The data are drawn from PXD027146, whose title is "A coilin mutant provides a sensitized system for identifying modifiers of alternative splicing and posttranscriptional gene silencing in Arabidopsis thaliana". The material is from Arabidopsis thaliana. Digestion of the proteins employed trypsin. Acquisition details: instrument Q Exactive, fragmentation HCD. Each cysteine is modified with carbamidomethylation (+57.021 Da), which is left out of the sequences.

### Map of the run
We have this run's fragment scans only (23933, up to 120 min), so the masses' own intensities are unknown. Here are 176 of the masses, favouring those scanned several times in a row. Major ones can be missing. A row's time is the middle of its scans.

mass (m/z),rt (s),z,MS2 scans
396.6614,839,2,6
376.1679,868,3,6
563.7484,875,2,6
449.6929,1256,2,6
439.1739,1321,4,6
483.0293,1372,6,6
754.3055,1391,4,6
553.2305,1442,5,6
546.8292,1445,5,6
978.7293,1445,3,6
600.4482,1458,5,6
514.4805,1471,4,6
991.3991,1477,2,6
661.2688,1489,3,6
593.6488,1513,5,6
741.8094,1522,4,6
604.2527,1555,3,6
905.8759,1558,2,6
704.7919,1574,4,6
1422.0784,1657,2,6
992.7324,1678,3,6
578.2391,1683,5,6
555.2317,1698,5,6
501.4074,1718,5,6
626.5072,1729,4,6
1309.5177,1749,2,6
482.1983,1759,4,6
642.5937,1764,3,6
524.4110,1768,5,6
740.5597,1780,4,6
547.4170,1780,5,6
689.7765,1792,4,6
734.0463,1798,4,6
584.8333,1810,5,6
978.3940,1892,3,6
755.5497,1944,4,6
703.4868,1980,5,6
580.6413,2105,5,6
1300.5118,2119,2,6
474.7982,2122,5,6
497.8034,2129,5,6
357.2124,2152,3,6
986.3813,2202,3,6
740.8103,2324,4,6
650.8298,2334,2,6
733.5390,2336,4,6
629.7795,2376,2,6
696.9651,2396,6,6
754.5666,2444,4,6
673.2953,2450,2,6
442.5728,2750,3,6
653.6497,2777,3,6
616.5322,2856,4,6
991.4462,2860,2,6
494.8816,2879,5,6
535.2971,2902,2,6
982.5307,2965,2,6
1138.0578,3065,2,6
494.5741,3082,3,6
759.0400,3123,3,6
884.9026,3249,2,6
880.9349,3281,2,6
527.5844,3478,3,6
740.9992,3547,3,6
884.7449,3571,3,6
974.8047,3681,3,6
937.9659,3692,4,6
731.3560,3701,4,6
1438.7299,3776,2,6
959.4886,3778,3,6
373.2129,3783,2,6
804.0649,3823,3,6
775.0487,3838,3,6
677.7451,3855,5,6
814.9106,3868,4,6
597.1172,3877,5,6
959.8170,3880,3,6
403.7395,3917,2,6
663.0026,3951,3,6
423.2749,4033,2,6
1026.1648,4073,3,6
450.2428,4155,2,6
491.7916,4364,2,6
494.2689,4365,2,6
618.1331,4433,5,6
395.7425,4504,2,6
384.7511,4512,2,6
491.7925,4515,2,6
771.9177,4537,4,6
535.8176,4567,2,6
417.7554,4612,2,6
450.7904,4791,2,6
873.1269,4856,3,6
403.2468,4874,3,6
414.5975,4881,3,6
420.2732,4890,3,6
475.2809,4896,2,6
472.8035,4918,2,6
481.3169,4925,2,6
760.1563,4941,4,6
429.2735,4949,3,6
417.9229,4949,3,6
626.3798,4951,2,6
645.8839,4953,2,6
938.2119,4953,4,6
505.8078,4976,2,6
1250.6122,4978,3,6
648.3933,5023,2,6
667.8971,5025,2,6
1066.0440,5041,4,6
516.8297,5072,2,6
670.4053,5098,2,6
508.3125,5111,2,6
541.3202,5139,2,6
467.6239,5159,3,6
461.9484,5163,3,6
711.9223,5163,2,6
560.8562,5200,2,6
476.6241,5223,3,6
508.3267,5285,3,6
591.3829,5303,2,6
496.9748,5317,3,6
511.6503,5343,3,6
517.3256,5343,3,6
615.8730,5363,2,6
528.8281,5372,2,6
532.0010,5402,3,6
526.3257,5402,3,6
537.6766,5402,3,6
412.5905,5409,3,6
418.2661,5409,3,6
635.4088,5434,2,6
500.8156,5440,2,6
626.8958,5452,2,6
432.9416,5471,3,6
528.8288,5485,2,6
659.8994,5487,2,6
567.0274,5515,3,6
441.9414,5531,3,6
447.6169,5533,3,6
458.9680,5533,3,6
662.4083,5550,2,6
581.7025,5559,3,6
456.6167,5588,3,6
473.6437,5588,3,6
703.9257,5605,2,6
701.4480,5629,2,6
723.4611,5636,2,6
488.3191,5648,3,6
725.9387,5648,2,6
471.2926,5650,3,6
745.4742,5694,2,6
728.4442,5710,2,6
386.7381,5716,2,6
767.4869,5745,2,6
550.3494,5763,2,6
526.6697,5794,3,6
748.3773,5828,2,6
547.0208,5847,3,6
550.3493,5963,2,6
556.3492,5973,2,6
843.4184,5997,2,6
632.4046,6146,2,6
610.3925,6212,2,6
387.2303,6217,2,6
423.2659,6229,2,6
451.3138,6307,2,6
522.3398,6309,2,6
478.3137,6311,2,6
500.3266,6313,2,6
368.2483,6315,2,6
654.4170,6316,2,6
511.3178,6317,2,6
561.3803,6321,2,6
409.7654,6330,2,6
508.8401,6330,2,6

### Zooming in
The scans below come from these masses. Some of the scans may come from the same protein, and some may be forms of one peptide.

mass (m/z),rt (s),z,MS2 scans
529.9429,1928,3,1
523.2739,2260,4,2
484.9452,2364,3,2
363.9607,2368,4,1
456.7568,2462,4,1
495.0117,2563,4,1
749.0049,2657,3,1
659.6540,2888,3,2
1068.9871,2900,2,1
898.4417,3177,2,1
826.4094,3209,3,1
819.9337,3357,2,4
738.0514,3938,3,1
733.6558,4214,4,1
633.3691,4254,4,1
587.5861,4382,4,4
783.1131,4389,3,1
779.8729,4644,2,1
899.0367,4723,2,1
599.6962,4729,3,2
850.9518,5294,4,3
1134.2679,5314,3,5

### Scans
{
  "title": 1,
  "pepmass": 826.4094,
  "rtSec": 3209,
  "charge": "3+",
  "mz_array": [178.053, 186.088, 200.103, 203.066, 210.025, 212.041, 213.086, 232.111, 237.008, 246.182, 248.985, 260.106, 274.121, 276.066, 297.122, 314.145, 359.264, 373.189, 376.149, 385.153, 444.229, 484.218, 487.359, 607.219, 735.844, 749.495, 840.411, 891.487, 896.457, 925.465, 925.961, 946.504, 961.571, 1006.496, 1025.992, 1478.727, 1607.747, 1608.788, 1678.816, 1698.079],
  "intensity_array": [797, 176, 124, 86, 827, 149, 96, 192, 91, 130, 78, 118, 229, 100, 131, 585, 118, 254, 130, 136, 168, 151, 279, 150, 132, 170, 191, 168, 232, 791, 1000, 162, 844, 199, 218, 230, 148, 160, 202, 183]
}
Fragment annotation:
m/z 246.18: y2
m/z 359.26: y3
m/z 487.36: y4
m/z 749.50: y6
m/z 961.57: y8
m/z 1478.73: y12
m/z 1607.75: y13
m/z 1678.82: y14
m/z 896.46: y15++
m/z 1025.99: y17++
m/z 186.09: b2
m/z 314.15: b3
m/z 297.12: b3-NH3
m/z 373.19: int(LCV)
m/z 376.15: int(PDY)
m/z 444.23: int(CVLA)
Interpretation: NAQLCVLAEDCNQPDYVKLVK, 99%
Protein: Small ribosomal subunit protein eS12y (RPS12C, Q9SKZ3)

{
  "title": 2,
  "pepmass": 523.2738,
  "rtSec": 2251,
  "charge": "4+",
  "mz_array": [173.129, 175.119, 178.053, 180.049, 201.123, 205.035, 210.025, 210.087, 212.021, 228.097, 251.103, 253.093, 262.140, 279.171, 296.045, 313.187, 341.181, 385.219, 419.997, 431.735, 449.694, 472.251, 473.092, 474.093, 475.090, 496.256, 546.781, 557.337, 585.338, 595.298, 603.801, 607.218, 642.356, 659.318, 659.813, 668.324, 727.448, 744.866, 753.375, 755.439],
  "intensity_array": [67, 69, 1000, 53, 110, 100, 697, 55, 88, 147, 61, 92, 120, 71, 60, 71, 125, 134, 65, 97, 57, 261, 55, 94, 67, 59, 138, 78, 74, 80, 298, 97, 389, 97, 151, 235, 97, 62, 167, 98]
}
Fragment annotation:
m/z 175.12: y1
m/z 431.74: y7++
m/z 496.26: y8++
m/z 546.78: y9++
m/z 603.80: y10++
m/z 668.32: y11++
m/z 753.38: y13++
m/z 385.22: b3
m/z 472.25: b4
m/z 585.34: b5
m/z 642.36: b6
m/z 755.44: b7
m/z 659.32: y11-H2O++
m/z 659.81: y11-NH3++
m/z 744.87: y13-NH3++
m/z 557.34: a5
m/z 727.45: a7
m/z 173.13: int(SI-CO)
m/z 201.12: int(SI)
Interpretation: RLDSIGLENTEANRQAFR, 99%
Protein: Fructose-bisphosphate aldolase 2, chloroplastic (FBA2, Q944G9)

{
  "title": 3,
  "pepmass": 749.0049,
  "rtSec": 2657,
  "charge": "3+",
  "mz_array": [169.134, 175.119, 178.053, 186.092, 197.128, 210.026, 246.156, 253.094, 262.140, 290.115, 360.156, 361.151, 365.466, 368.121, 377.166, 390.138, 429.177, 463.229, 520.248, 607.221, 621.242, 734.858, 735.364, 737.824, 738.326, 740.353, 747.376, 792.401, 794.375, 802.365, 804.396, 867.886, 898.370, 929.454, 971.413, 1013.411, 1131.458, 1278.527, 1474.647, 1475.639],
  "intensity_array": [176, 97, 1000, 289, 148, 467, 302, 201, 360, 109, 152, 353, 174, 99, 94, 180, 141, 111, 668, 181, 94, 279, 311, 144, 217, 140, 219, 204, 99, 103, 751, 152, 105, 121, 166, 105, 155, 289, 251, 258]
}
Fragment annotation:
m/z 175.12: y1
m/z 463.23: y5
m/z 520.25: y6
m/z 747.38: y9
m/z 804.40: y10
m/z 360.16: b3
m/z 429.18: b4-H2O
Interpretation: [Gln->pyro-Glu]-QFTSSSSMKGSCGIGGGIGGGSSR, 90%
Protein: Keratin, type I cytoskeletal 16 (KRT16, P08779, Homo sapiens) (or a close relative), a common contaminant

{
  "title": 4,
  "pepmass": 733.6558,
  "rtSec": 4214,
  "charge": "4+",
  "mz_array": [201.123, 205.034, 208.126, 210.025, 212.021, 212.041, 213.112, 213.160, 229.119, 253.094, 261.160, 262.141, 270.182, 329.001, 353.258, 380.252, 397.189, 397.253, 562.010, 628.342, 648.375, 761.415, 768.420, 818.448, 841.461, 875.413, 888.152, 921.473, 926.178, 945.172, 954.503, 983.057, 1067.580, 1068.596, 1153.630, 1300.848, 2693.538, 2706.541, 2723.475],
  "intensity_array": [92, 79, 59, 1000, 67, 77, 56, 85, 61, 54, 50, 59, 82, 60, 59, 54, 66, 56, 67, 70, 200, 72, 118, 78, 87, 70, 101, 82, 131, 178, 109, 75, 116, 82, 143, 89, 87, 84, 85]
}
Fragment annotation:
m/z 397.25: y3
m/z 768.42: y6
m/z 954.50: y7
m/z 1067.58: y8
m/z 841.46: y13++
m/z 983.06: y16++
m/z 888.15: y22+++
m/z 270.18: b3
Interpretation: VGIVEEPDKAVLTQAWKLWIEEHIK, 90%
Protein: Bifunctional monothiol glutaredoxin-S16, chloroplastic (GRXS16, Q8H7F6)

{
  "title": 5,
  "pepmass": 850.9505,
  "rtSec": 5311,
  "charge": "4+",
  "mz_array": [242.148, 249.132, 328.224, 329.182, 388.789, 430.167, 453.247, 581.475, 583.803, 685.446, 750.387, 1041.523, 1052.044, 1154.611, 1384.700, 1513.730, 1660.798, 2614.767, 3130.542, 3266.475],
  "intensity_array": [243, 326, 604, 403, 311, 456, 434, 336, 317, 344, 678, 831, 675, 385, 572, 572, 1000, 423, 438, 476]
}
Fragment annotation:
m/z 750.39: y7
m/z 1041.52: y9
m/z 1154.61: y10
m/z 1384.70: y12
m/z 1513.73: y13
m/z 1660.80: y14
m/z 328.22: b3
m/z 242.15: int(GAI)
m/z 329.18: int(SGAI)
m/z 453.25: int(PGLGQ)
Interpretation: TLLVSAPGLGQYVSGAILFEETLYQSTTEGKK, 60%
Protein: Fructose-bisphosphate aldolase 2, chloroplastic (FBA2, Q944G9), if the peptide is right

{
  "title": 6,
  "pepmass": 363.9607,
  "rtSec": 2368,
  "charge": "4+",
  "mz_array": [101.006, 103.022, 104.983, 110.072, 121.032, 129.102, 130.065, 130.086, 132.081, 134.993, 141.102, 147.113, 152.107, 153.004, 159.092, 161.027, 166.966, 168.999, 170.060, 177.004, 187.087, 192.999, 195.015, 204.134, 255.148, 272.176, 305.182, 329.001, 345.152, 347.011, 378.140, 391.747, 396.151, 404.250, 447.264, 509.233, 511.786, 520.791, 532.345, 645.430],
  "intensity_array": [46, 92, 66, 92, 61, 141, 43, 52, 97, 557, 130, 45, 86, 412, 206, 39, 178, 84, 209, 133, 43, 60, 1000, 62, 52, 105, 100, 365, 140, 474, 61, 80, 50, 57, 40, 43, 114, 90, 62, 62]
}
Fragment annotation:
m/z 147.11: y1
m/z 204.13: y2
m/z 305.18: y3
m/z 404.25: y4
m/z 532.35: y5
m/z 645.43: y6
m/z 391.75: y7++
m/z 520.79: y9++
m/z 129.10: y1-H2O
m/z 130.09: y1-NH3
m/z 447.26: y8-H2O++
m/z 511.79: y9-H2O++
m/z 272.18: a2
m/z 378.14: int(EEH-H2O)
m/z 396.15: int(EEH)
m/z 509.23: int(IEEH)
m/z 110.07: immonium H
m/z 159.09: immonium W
Interpretation: LWIEEHIKVTGK, 99%
Protein: Bifunctional monothiol glutaredoxin-S16, chloroplastic (GRXS16, Q8H7F6)

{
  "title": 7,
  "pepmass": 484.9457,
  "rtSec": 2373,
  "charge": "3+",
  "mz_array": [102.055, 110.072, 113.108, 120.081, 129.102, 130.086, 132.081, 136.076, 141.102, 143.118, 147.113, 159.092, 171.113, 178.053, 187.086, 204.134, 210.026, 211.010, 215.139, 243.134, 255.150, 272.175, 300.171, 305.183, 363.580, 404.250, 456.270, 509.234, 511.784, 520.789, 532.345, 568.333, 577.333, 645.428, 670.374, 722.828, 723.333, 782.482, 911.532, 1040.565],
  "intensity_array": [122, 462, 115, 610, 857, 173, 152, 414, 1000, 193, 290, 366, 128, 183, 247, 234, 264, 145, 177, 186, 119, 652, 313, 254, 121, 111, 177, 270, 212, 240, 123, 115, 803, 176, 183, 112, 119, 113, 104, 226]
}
The same neutral mass as scan 6, in a different charge state and at about the same time. Recurring here: that scan's y1, y2, y3, y4, y5, y6 and y9++.
Fragment annotation:
m/z 147.11: y1
m/z 204.13: y2
m/z 305.18: y3
m/z 404.25: y4
m/z 532.35: y5
m/z 645.43: y6
m/z 782.48: y7
m/z 911.53: y8
m/z 456.27: y8++
m/z 1040.57: y9
m/z 520.79: y9++
m/z 577.33: y10++
m/z 670.37: y11++
m/z 300.17: b2
m/z 129.10: y1-H2O
m/z 130.09: y1-NH3
m/z 511.78: y9-H2O++
m/z 568.33: y10-H2O++
m/z 272.18: a2
m/z 215.14: int(IE-CO)
m/z 243.13: int(IE)
m/z 509.23: int(IEEH)
m/z 102.06: immonium E
m/z 110.07: immonium H
m/z 159.09: immonium W
Interpretation: LWIEEHIKVTGK, 99%
Protein: Bifunctional monothiol glutaredoxin-S16, chloroplastic (GRXS16, Q8H7F6)

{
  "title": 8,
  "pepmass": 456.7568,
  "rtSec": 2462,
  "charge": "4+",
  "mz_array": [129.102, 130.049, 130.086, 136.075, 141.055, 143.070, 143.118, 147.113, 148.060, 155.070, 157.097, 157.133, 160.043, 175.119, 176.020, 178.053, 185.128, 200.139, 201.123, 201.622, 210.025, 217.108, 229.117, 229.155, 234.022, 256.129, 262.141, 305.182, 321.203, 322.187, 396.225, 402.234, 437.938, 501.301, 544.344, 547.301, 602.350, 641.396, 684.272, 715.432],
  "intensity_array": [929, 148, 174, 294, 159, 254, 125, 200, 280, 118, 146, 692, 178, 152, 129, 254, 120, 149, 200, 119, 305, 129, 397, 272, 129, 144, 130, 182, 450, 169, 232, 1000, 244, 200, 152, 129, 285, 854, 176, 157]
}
Fragment annotation:
m/z 147.11: y1
m/z 305.18: y3
m/z 402.23: y4
m/z 201.62: y4++
m/z 501.30: y5
m/z 602.35: y6
m/z 715.43: y7
m/z 547.30: y15+++
m/z 185.13: b2
m/z 129.10: y1-H2O
m/z 130.09: y1-NH3
m/z 200.14: y2-H2O
m/z 201.12: y2-NH3
m/z 157.13: a2
m/z 256.13: int(PSA)
Interpretation: ALCADHSIKLLTVPSAK, 90%
Protein: Small ribosomal subunit protein eS12y (RPS12C, Q9SKZ3)

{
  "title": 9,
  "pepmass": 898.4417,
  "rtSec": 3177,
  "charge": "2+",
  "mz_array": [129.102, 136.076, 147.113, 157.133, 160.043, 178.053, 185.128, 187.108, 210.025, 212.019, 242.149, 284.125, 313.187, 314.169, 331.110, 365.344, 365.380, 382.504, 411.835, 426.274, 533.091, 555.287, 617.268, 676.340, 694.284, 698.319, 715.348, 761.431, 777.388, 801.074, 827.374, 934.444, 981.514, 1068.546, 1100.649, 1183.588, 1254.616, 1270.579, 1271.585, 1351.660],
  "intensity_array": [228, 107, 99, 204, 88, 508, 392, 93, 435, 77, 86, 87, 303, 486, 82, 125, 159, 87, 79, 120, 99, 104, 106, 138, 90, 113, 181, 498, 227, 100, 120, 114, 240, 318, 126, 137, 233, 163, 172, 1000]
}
Fragment annotation:
m/z 761.43: y7
m/z 981.51: y9
m/z 1068.55: y10
m/z 1183.59: y11
m/z 1254.62: y12
m/z 1351.66: y13
m/z 676.34: y13++
m/z 185.13: b2
m/z 314.17: b3
m/z 157.13: a2
m/z 284.13: int(PAD)
m/z 136.08: immonium Y
Interpretation: LAEMPADSGYPAYLAAR, 99%
Protein: V-type proton ATPase catalytic subunit A (VHA-A, O23654)

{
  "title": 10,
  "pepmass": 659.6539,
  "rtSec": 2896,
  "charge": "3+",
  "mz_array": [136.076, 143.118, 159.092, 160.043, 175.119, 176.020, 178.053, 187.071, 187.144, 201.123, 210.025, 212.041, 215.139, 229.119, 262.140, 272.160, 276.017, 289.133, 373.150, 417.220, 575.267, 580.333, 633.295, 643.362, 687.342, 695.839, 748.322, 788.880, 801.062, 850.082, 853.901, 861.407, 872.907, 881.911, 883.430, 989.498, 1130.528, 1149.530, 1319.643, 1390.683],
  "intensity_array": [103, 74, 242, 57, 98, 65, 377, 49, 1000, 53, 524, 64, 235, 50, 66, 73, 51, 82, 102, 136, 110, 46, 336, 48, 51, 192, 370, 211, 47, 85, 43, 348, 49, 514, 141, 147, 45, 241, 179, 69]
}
Fragment annotation:
m/z 175.12: y1
m/z 417.22: y4
m/z 633.30: y6
m/z 748.32: y7
m/z 861.41: y8
m/z 989.50: y9
m/z 1149.53: y10
m/z 575.27: y10++
m/z 1319.64: y12
m/z 1390.68: y13
m/z 695.84: y13++
m/z 788.88: y14++
m/z 881.91: y16++
m/z 215.14: b2
m/z 272.16: b3
m/z 872.91: y16-H2O++
m/z 187.14: a2
m/z 187.07: int(GE)
m/z 201.12: int(ID-CO)
m/z 229.12: int(ID)
m/z 289.13: int(CK)
m/z 373.15: int(GEW)
m/z 159.09: immonium W
Interpretation: TLGEWAGLCKIDSEGNAR, 99%
Protein: Small ribosomal subunit protein eS12y (RPS12C, Q9SKZ3) (or a close relative)

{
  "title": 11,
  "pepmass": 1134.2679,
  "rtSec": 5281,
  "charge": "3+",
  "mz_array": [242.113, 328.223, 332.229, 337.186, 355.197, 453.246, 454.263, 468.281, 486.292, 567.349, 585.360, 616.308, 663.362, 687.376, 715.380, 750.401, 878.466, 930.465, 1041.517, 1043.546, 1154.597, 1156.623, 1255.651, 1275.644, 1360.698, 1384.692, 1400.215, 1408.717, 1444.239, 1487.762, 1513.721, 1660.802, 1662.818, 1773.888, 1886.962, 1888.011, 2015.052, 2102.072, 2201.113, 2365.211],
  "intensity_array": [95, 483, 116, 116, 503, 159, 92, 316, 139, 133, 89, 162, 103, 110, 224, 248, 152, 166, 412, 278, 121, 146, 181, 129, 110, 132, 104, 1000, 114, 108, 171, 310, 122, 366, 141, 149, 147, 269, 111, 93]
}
Fragment annotation:
m/z 332.23: y3
m/z 663.36: y6
m/z 750.40: y7
m/z 878.47: y8
m/z 1041.52: y9
m/z 1154.60: y10
m/z 1255.65: y11
m/z 1384.69: y12
m/z 1513.72: y13
m/z 1660.80: y14
m/z 1773.89: y15
m/z 1886.96: y16
m/z 2015.05: y18
m/z 2102.07: y19
m/z 2201.11: y20
m/z 1408.72: y26++
m/z 1444.24: y27++
m/z 1487.76: y28++
m/z 328.22: b3
m/z 585.36: b6
m/z 1400.22: y26-NH3++
m/z 567.35: b6-H2O
m/z 355.20: int(VSAP)
m/z 453.25: int(PGLGQ)
m/z 616.31: int(PGLGQY)
Interpretation: TLLVSAPGLGQYVSGAILFEETLYQSTTEGKK, 99%
Protein: Fructose-bisphosphate aldolase 2, chloroplastic (FBA2, Q944G9)

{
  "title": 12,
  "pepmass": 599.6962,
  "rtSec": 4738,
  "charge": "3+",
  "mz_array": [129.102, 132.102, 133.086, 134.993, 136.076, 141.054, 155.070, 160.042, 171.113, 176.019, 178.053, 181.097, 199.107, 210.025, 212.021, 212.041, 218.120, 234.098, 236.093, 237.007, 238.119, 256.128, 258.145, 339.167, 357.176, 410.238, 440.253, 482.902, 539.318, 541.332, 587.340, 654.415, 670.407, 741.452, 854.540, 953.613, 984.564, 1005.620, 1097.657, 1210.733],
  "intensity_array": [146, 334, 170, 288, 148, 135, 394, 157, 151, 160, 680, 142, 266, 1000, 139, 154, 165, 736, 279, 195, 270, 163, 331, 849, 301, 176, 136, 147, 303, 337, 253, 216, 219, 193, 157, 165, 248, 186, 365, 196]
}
Fragment annotation:
m/z 132.10: y1
m/z 587.34: y6
m/z 258.15: b3
m/z 670.41: b7
m/z 984.56: b10
m/z 1097.66: b11
m/z 1210.73: b12
m/z 440.25: b5-H2O
m/z 539.32: b6-H2O
m/z 238.12: int(PTG-H2O)
m/z 256.13: int(PTG)
m/z 357.18: int(PTGT)
Interpretation: SGIVTVIKDALIPTGTVI, 90%
Protein: Glucose-1-phosphate adenylyltransferase small subunit, chloroplastic (APS1, P55228)

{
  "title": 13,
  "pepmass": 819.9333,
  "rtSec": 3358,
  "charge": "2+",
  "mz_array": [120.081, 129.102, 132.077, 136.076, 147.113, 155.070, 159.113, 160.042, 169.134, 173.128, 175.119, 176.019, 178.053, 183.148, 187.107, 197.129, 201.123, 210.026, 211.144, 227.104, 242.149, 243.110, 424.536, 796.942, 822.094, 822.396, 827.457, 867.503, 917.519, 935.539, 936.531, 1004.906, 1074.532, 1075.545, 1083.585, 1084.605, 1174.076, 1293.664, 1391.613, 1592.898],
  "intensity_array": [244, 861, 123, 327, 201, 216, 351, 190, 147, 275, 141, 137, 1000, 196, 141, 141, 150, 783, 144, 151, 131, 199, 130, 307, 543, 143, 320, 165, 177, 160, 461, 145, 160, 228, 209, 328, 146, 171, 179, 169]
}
Fragment annotation: none made
Interpretation: no confident match

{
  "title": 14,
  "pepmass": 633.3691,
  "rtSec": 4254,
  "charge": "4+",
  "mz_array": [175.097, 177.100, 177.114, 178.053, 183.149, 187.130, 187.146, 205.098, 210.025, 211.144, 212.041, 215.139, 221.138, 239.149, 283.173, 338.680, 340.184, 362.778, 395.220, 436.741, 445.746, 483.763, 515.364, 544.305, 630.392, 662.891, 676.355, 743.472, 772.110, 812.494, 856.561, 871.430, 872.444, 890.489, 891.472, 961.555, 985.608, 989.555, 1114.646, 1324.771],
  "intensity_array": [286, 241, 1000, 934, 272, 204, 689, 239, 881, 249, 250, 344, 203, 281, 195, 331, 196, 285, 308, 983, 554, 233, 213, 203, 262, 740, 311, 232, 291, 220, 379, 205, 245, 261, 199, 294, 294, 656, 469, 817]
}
Fragment annotation:
m/z 515.36: y4
m/z 630.39: y5
m/z 743.47: y6
m/z 856.56: y7
m/z 985.61: y8
m/z 1114.65: y9
m/z 1324.77: y11
m/z 662.89: y11++
m/z 215.14: b2
m/z 890.49: b8
m/z 445.75: b8++
m/z 436.74: b8-H2O++
m/z 544.31: b10-NH3++
m/z 187.15: a2
m/z 183.15: int(PL-CO)
m/z 211.14: int(PL)
m/z 340.18: int(PLE)
m/z 676.36: int(PGRHVE)
Interpretation: LTPGRHVELTVPLEELIDRLVK selected as M+3, 90%
Protein: Bifunctional monothiol glutaredoxin-S16, chloroplastic (GRXS16, Q8H7F6)

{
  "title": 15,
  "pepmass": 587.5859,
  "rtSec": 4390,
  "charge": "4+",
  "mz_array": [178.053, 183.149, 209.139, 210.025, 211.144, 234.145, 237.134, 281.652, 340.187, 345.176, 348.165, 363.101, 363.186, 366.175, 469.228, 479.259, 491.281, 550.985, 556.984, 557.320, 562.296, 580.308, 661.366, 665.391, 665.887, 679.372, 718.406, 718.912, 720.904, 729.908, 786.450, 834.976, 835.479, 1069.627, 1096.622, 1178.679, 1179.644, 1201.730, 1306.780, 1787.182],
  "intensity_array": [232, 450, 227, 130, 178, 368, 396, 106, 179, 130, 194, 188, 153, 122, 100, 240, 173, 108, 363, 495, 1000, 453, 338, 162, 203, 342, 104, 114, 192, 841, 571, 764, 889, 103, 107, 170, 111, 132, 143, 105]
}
Fragment annotation:
m/z 234.15: y2
m/z 363.19: y3
m/z 491.28: y4
m/z 665.39: y11++
m/z 729.91: y12++
m/z 786.45: y13++
m/z 834.98: y14++
m/z 556.98: y14+++
m/z 237.13: b2
m/z 366.18: b3
m/z 479.26: b4
m/z 580.31: b5
m/z 679.37: b6
m/z 340.19: b6++
m/z 345.18: y3-H2O
m/z 1069.63: y9-H2O
m/z 720.90: y12-H2O++
m/z 1096.62: y19-H2O++
m/z 348.17: b3-H2O
m/z 562.30: b5-H2O
m/z 281.65: b5-H2O++
m/z 661.37: b6-H2O
m/z 209.14: a2
m/z 183.15: int(PL-CO)
m/z 211.14: int(PL)
m/z 469.23: int(PLEE)
m/z 557.32: y14+++ 13C
m/z 665.89: y11++ 13C
m/z 835.48: y14++ 13C
Interpretation: HVELTVPLEELIDRLVKESK, 99%
Protein: Bifunctional monothiol glutaredoxin-S16, chloroplastic (GRXS16, Q8H7F6)

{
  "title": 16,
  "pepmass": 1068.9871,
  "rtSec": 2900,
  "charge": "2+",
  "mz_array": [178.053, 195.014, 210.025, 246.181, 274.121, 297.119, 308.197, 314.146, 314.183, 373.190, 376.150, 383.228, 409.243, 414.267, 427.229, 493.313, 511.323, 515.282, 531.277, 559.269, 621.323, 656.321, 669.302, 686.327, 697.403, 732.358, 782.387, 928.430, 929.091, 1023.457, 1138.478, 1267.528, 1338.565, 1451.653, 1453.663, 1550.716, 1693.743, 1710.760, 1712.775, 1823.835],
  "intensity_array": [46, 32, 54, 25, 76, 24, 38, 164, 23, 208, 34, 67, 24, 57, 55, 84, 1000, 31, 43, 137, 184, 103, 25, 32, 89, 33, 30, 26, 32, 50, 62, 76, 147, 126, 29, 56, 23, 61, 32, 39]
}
Compared with scan 1, the neutral mass is about 340.25 Da lighter. Shared peaks include scan 1's b3 and y2. Moved by the same mass: that scan's y6 to 409.24 (y3 here), y8 to 621.32 (y5 here), y12 to 1138.48 (y9 here), y13 to 1267.53 (y10 here), y14 to 1338.57 (y11 here).
Fragment annotation:
m/z 246.18: y2
m/z 409.24: y3
m/z 621.32: y5
m/z 1023.46: y8
m/z 1138.48: y9
m/z 1267.53: y10
m/z 1338.57: y11
m/z 1451.65: y12
m/z 1550.72: y13
m/z 1710.76: y14
m/z 1823.84: y15
m/z 314.15: b3
m/z 427.23: b4
m/z 686.33: b6
m/z 732.36: y6-NH3
m/z 1693.74: y14-NH3
m/z 297.12: b3-NH3
m/z 669.30: b6-NH3
m/z 782.39: b7-NH3
m/z 373.19: int(LCV)
m/z 376.15: int(PDY)
Interpretation: NAQLCVLAEDCNQPDYVK, 99%
Protein: Small ribosomal subunit protein eS12y (RPS12C, Q9SKZ3)

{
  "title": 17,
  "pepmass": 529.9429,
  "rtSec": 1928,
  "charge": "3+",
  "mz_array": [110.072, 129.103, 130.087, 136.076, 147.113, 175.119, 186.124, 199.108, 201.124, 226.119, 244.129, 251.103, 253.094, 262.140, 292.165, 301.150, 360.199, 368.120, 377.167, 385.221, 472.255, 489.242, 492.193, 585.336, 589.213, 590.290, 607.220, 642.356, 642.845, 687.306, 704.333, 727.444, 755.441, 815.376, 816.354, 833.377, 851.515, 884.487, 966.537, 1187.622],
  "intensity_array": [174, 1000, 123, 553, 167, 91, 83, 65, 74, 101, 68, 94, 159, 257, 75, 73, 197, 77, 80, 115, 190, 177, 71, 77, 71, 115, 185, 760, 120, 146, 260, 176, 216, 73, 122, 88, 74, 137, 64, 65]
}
Against scan 2, this peptide measures about 502.26 Da lighter. Shared peaks include that scan's b3, b4, b5, b6, b7 and y1.
Fragment annotation:
m/z 175.12: y1
m/z 360.20: y3
m/z 489.24: y4
m/z 590.29: y5
m/z 704.33: y6
m/z 833.38: y7
m/z 385.22: b3
m/z 472.26: b4
m/z 585.34: b5
m/z 642.36: b6
m/z 755.44: b7
m/z 884.49: b8
m/z 687.31: y6-NH3
m/z 816.35: y7-NH3
m/z 727.44: a7
m/z 201.12: int(SI)
Interpretation: RLDSIGLENTEANR, 99%
Protein: Fructose-bisphosphate aldolase 2, chloroplastic (FBA2, Q944G9)

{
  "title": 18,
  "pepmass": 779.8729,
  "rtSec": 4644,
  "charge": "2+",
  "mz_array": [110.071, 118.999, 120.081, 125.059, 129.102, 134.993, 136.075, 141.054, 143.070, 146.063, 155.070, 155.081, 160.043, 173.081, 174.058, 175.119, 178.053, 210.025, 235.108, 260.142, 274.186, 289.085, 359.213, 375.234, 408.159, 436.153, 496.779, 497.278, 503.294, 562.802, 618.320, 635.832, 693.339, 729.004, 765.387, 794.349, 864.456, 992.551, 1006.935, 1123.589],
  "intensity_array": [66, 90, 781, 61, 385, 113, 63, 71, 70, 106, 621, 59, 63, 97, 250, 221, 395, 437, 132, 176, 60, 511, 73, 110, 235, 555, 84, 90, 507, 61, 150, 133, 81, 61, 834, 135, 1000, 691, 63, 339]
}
Fragment annotation:
m/z 175.12: y1
m/z 274.19: y2
m/z 375.23: y3
m/z 503.29: y4
m/z 618.32: y5
m/z 765.39: y6
m/z 864.46: y7
m/z 992.55: y8
m/z 496.78: y8++
m/z 1123.59: y9
m/z 635.83: y10++
m/z 693.34: y11++
m/z 174.06: b1
m/z 289.09: b2
m/z 436.15: b3
m/z 794.35: b6
m/z 146.06: a1
m/z 408.16: a3
m/z 260.14: int(MK)
m/z 359.21: int(MKV)
m/z 120.08: immonium F
m/z 497.28: y8++ 13C
Interpretation: [Acetyl]-MDFMKVFDQTVR, 99%
Protein: Clathrin interactor EPSIN 1 (EPSIN1, Q8VY07)

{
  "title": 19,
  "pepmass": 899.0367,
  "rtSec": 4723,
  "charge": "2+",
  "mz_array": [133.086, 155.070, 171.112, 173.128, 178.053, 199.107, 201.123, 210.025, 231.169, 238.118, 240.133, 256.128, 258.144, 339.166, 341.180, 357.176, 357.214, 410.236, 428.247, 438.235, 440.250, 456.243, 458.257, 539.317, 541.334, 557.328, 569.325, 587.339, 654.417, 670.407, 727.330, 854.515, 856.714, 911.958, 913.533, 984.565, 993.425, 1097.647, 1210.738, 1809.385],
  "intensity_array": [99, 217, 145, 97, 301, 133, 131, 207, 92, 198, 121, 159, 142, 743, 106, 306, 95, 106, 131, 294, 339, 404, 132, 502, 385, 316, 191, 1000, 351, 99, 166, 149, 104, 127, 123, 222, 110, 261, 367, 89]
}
Same neutral mass as scan 12, at another charge and at about the same time. Shared peaks include that scan's b3, b7, b10, b11, b12 and y6.
Fragment annotation:
m/z 231.17: y2
m/z 587.34: y6
m/z 258.14: b3
m/z 357.21: b4
m/z 458.26: b5
m/z 557.33: b6
m/z 670.41: b7
m/z 913.53: b9
m/z 984.57: b10
m/z 1097.65: b11
m/z 1210.74: b12
m/z 569.33: y6-H2O
m/z 240.13: b3-H2O
m/z 440.25: b5-H2O
m/z 539.32: b6-H2O
m/z 171.11: int(GI)
m/z 173.13: int(VT-CO)
m/z 199.11: int(PT)
m/z 201.12: int(VT)
m/z 238.12: int(PTG-H2O)
m/z 256.13: int(PTG)
m/z 357.18: int(PTGT)
m/z 428.25: int(IKDA)
m/z 456.24: int(PTGTV)
Interpretation: SGIVTVIKDALIPTGTVI, 99%
Protein: Glucose-1-phosphate adenylyltransferase small subunit, chloroplastic (APS1, P55228)

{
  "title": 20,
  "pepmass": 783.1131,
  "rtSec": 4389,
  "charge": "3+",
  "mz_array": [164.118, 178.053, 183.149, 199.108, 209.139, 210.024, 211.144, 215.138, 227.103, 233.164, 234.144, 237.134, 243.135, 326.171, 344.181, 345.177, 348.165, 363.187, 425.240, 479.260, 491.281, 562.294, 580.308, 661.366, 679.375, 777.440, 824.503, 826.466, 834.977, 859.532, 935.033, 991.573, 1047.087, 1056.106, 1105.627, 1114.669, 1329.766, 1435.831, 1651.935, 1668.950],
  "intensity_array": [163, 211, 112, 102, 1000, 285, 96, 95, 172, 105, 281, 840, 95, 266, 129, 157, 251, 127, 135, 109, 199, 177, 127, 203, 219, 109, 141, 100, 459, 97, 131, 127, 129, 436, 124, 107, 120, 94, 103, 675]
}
Same neutral mass as scan 15, in a different charge state and at about the same time. Shared peaks include scan 15's b2, b4, b5, b6, y2, y3, y4 and y14++.
Fragment annotation:
m/z 234.14: y2
m/z 363.19: y3
m/z 491.28: y4
m/z 859.53: y7
m/z 1329.77: y11
m/z 1668.95: y14
m/z 834.98: y14++
m/z 935.03: y16++
m/z 991.57: y17++
m/z 1056.11: y18++
m/z 1105.63: y19++
m/z 237.13: b2
m/z 479.26: b4
m/z 580.31: b5
m/z 679.38: b6
m/z 345.18: y3-H2O
m/z 1651.94: y14-NH3
m/z 826.47: y14-NH3++
m/z 1047.09: y18-H2O++
m/z 348.17: b3-H2O
m/z 562.29: b5-H2O
m/z 661.37: b6-H2O
m/z 209.14: a2
m/z 777.44: prec-NH3+++
m/z 183.15: int(PL-CO)
m/z 211.14: int(PL)
m/z 215.14: int(LT)
m/z 243.14: int(EL)
m/z 326.17: int(ELT-H2O)
m/z 344.18: int(ELT)
Interpretation: HVELTVPLEELIDRLVKESK, 99%
Protein: Bifunctional monothiol glutaredoxin-S16, chloroplastic (GRXS16, Q8H7F6)

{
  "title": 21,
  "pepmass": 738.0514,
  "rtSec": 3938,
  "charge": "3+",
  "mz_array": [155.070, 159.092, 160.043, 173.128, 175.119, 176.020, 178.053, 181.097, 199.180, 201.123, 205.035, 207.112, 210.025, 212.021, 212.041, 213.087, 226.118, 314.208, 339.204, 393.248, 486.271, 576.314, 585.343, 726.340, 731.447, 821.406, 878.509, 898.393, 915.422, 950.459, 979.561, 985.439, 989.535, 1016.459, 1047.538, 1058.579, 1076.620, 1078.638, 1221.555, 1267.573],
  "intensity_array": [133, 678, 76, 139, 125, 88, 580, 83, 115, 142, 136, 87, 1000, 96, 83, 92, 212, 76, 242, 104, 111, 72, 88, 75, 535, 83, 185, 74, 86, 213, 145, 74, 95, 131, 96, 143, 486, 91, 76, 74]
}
Fragment annotation:
m/z 393.25: y3
m/z 731.45: y6
m/z 878.51: y7
m/z 979.56: y8
m/z 1076.62: y9
m/z 950.46: b8
m/z 213.09: b2-H2O
m/z 339.20: int(PQI)
m/z 486.27: int(FPQI)
m/z 585.34: int(PQIFV)
m/z 159.09: immonium W
Interpretation: ETLKNYSNWPTFPQIFVK, 90%
Protein: Bifunctional monothiol glutaredoxin-S16, chloroplastic (GRXS16, Q8H7F6)

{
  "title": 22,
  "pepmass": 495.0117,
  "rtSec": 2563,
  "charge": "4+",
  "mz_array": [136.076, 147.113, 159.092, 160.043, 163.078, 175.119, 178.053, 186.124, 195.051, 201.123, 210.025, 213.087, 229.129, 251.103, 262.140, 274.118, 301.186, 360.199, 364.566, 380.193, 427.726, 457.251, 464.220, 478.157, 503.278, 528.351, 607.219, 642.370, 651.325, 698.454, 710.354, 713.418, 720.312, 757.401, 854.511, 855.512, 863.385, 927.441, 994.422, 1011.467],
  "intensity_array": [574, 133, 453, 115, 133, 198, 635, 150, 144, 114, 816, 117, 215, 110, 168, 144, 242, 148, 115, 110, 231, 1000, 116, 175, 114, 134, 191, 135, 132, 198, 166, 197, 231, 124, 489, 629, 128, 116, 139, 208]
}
Fragment annotation:
m/z 147.11: y1
m/z 301.19: y3
m/z 528.35: y5
m/z 698.45: y7
m/z 994.42: b10
m/z 186.12: y2-H2O
m/z 136.08: immonium Y
m/z 159.09: immonium W
Interpretation: MGSGKGSPEYWVAVVKPGK, 90%
Protein: Large ribosomal subunit protein uL16c (rpl16, P56793)
Another precursor seems to contribute: DWFRDYKIPDGKPANR (4+, m/z 495.25): y1 175.12, y3 360.20, y4 457.25, y6 642.37, b5 720.31, b7 1011.47

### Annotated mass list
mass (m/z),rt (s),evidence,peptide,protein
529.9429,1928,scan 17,RLDSIGLENTEANR,FBA2
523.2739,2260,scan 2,RLDSIGLENTEANRQAFR,FBA2
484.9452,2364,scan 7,LWIEEHIKVTGK,GRXS16
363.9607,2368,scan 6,LWIEEHIKVTGK,GRXS16
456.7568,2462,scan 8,ALCADHSIKLLTVPSAK,RPS12C
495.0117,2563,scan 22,MGSGKGSPEYWVAVVKPGK,rpl16
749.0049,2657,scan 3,[Gln->pyro-Glu]-QFTSSSSMKGSCGIGGGIGGGSSR,"KRT16 of Homo sapiens (or a close relative), a contaminant"
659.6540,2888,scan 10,TLGEWAGLCKIDSEGNAR,RPS12C (or a close relative)
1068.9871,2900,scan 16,NAQLCVLAEDCNQPDYVK,RPS12C
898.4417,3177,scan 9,LAEMPADSGYPAYLAAR,VHA-A
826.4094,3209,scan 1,NAQLCVLAEDCNQPDYVKLVK,RPS12C
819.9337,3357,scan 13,unknown,-
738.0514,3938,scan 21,ETLKNYSNWPTFPQIFVK,GRXS16
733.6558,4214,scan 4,VGIVEEPDKAVLTQAWKLWIEEHIK,GRXS16
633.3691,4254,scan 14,LTPGRHVELTVPLEELIDRLVK selected as M+3,GRXS16
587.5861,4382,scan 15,HVELTVPLEELIDRLVKESK,GRXS16
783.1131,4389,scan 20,HVELTVPLEELIDRLVKESK,GRXS16
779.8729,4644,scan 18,[Acetyl]-MDFMKVFDQTVR,EPSIN1
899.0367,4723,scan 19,SGIVTVIKDALIPTGTVI,APS1
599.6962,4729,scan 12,SGIVTVIKDALIPTGTVI,APS1
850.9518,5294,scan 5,TLLVSAPGLGQYVSGAILFEETLYQSTTEGKK (uncertain),"FBA2, if the peptide is right"
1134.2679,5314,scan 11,TLLVSAPGLGQYVSGAILFEETLYQSTTEGKK,FBA2

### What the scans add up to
- Scans 1, 8, 10 and 16: 4 peptides of Small ribosomal subunit protein eS12y (RPS12C, Q9SKZ3). These scans cover residues 59-114 of its 144 residues. 1 of the peptides could also come from a close relative.
- Scans 2, 11 and 17: 3 peptides of Fructose-bisphosphate aldolase 2, chloroplastic (FBA2, Q944G9). These scans cover residues 82-131 of its 398 residues. Scan 5 may belong here too.
- Scans 4, 6, 7, 14, 15, 20 and 21: 5 peptides of Bifunctional monothiol glutaredoxin-S16, chloroplastic (GRXS16, Q8H7F6). These scans cover residues 128-156, 181-205 and 252-269 of its 293 residues.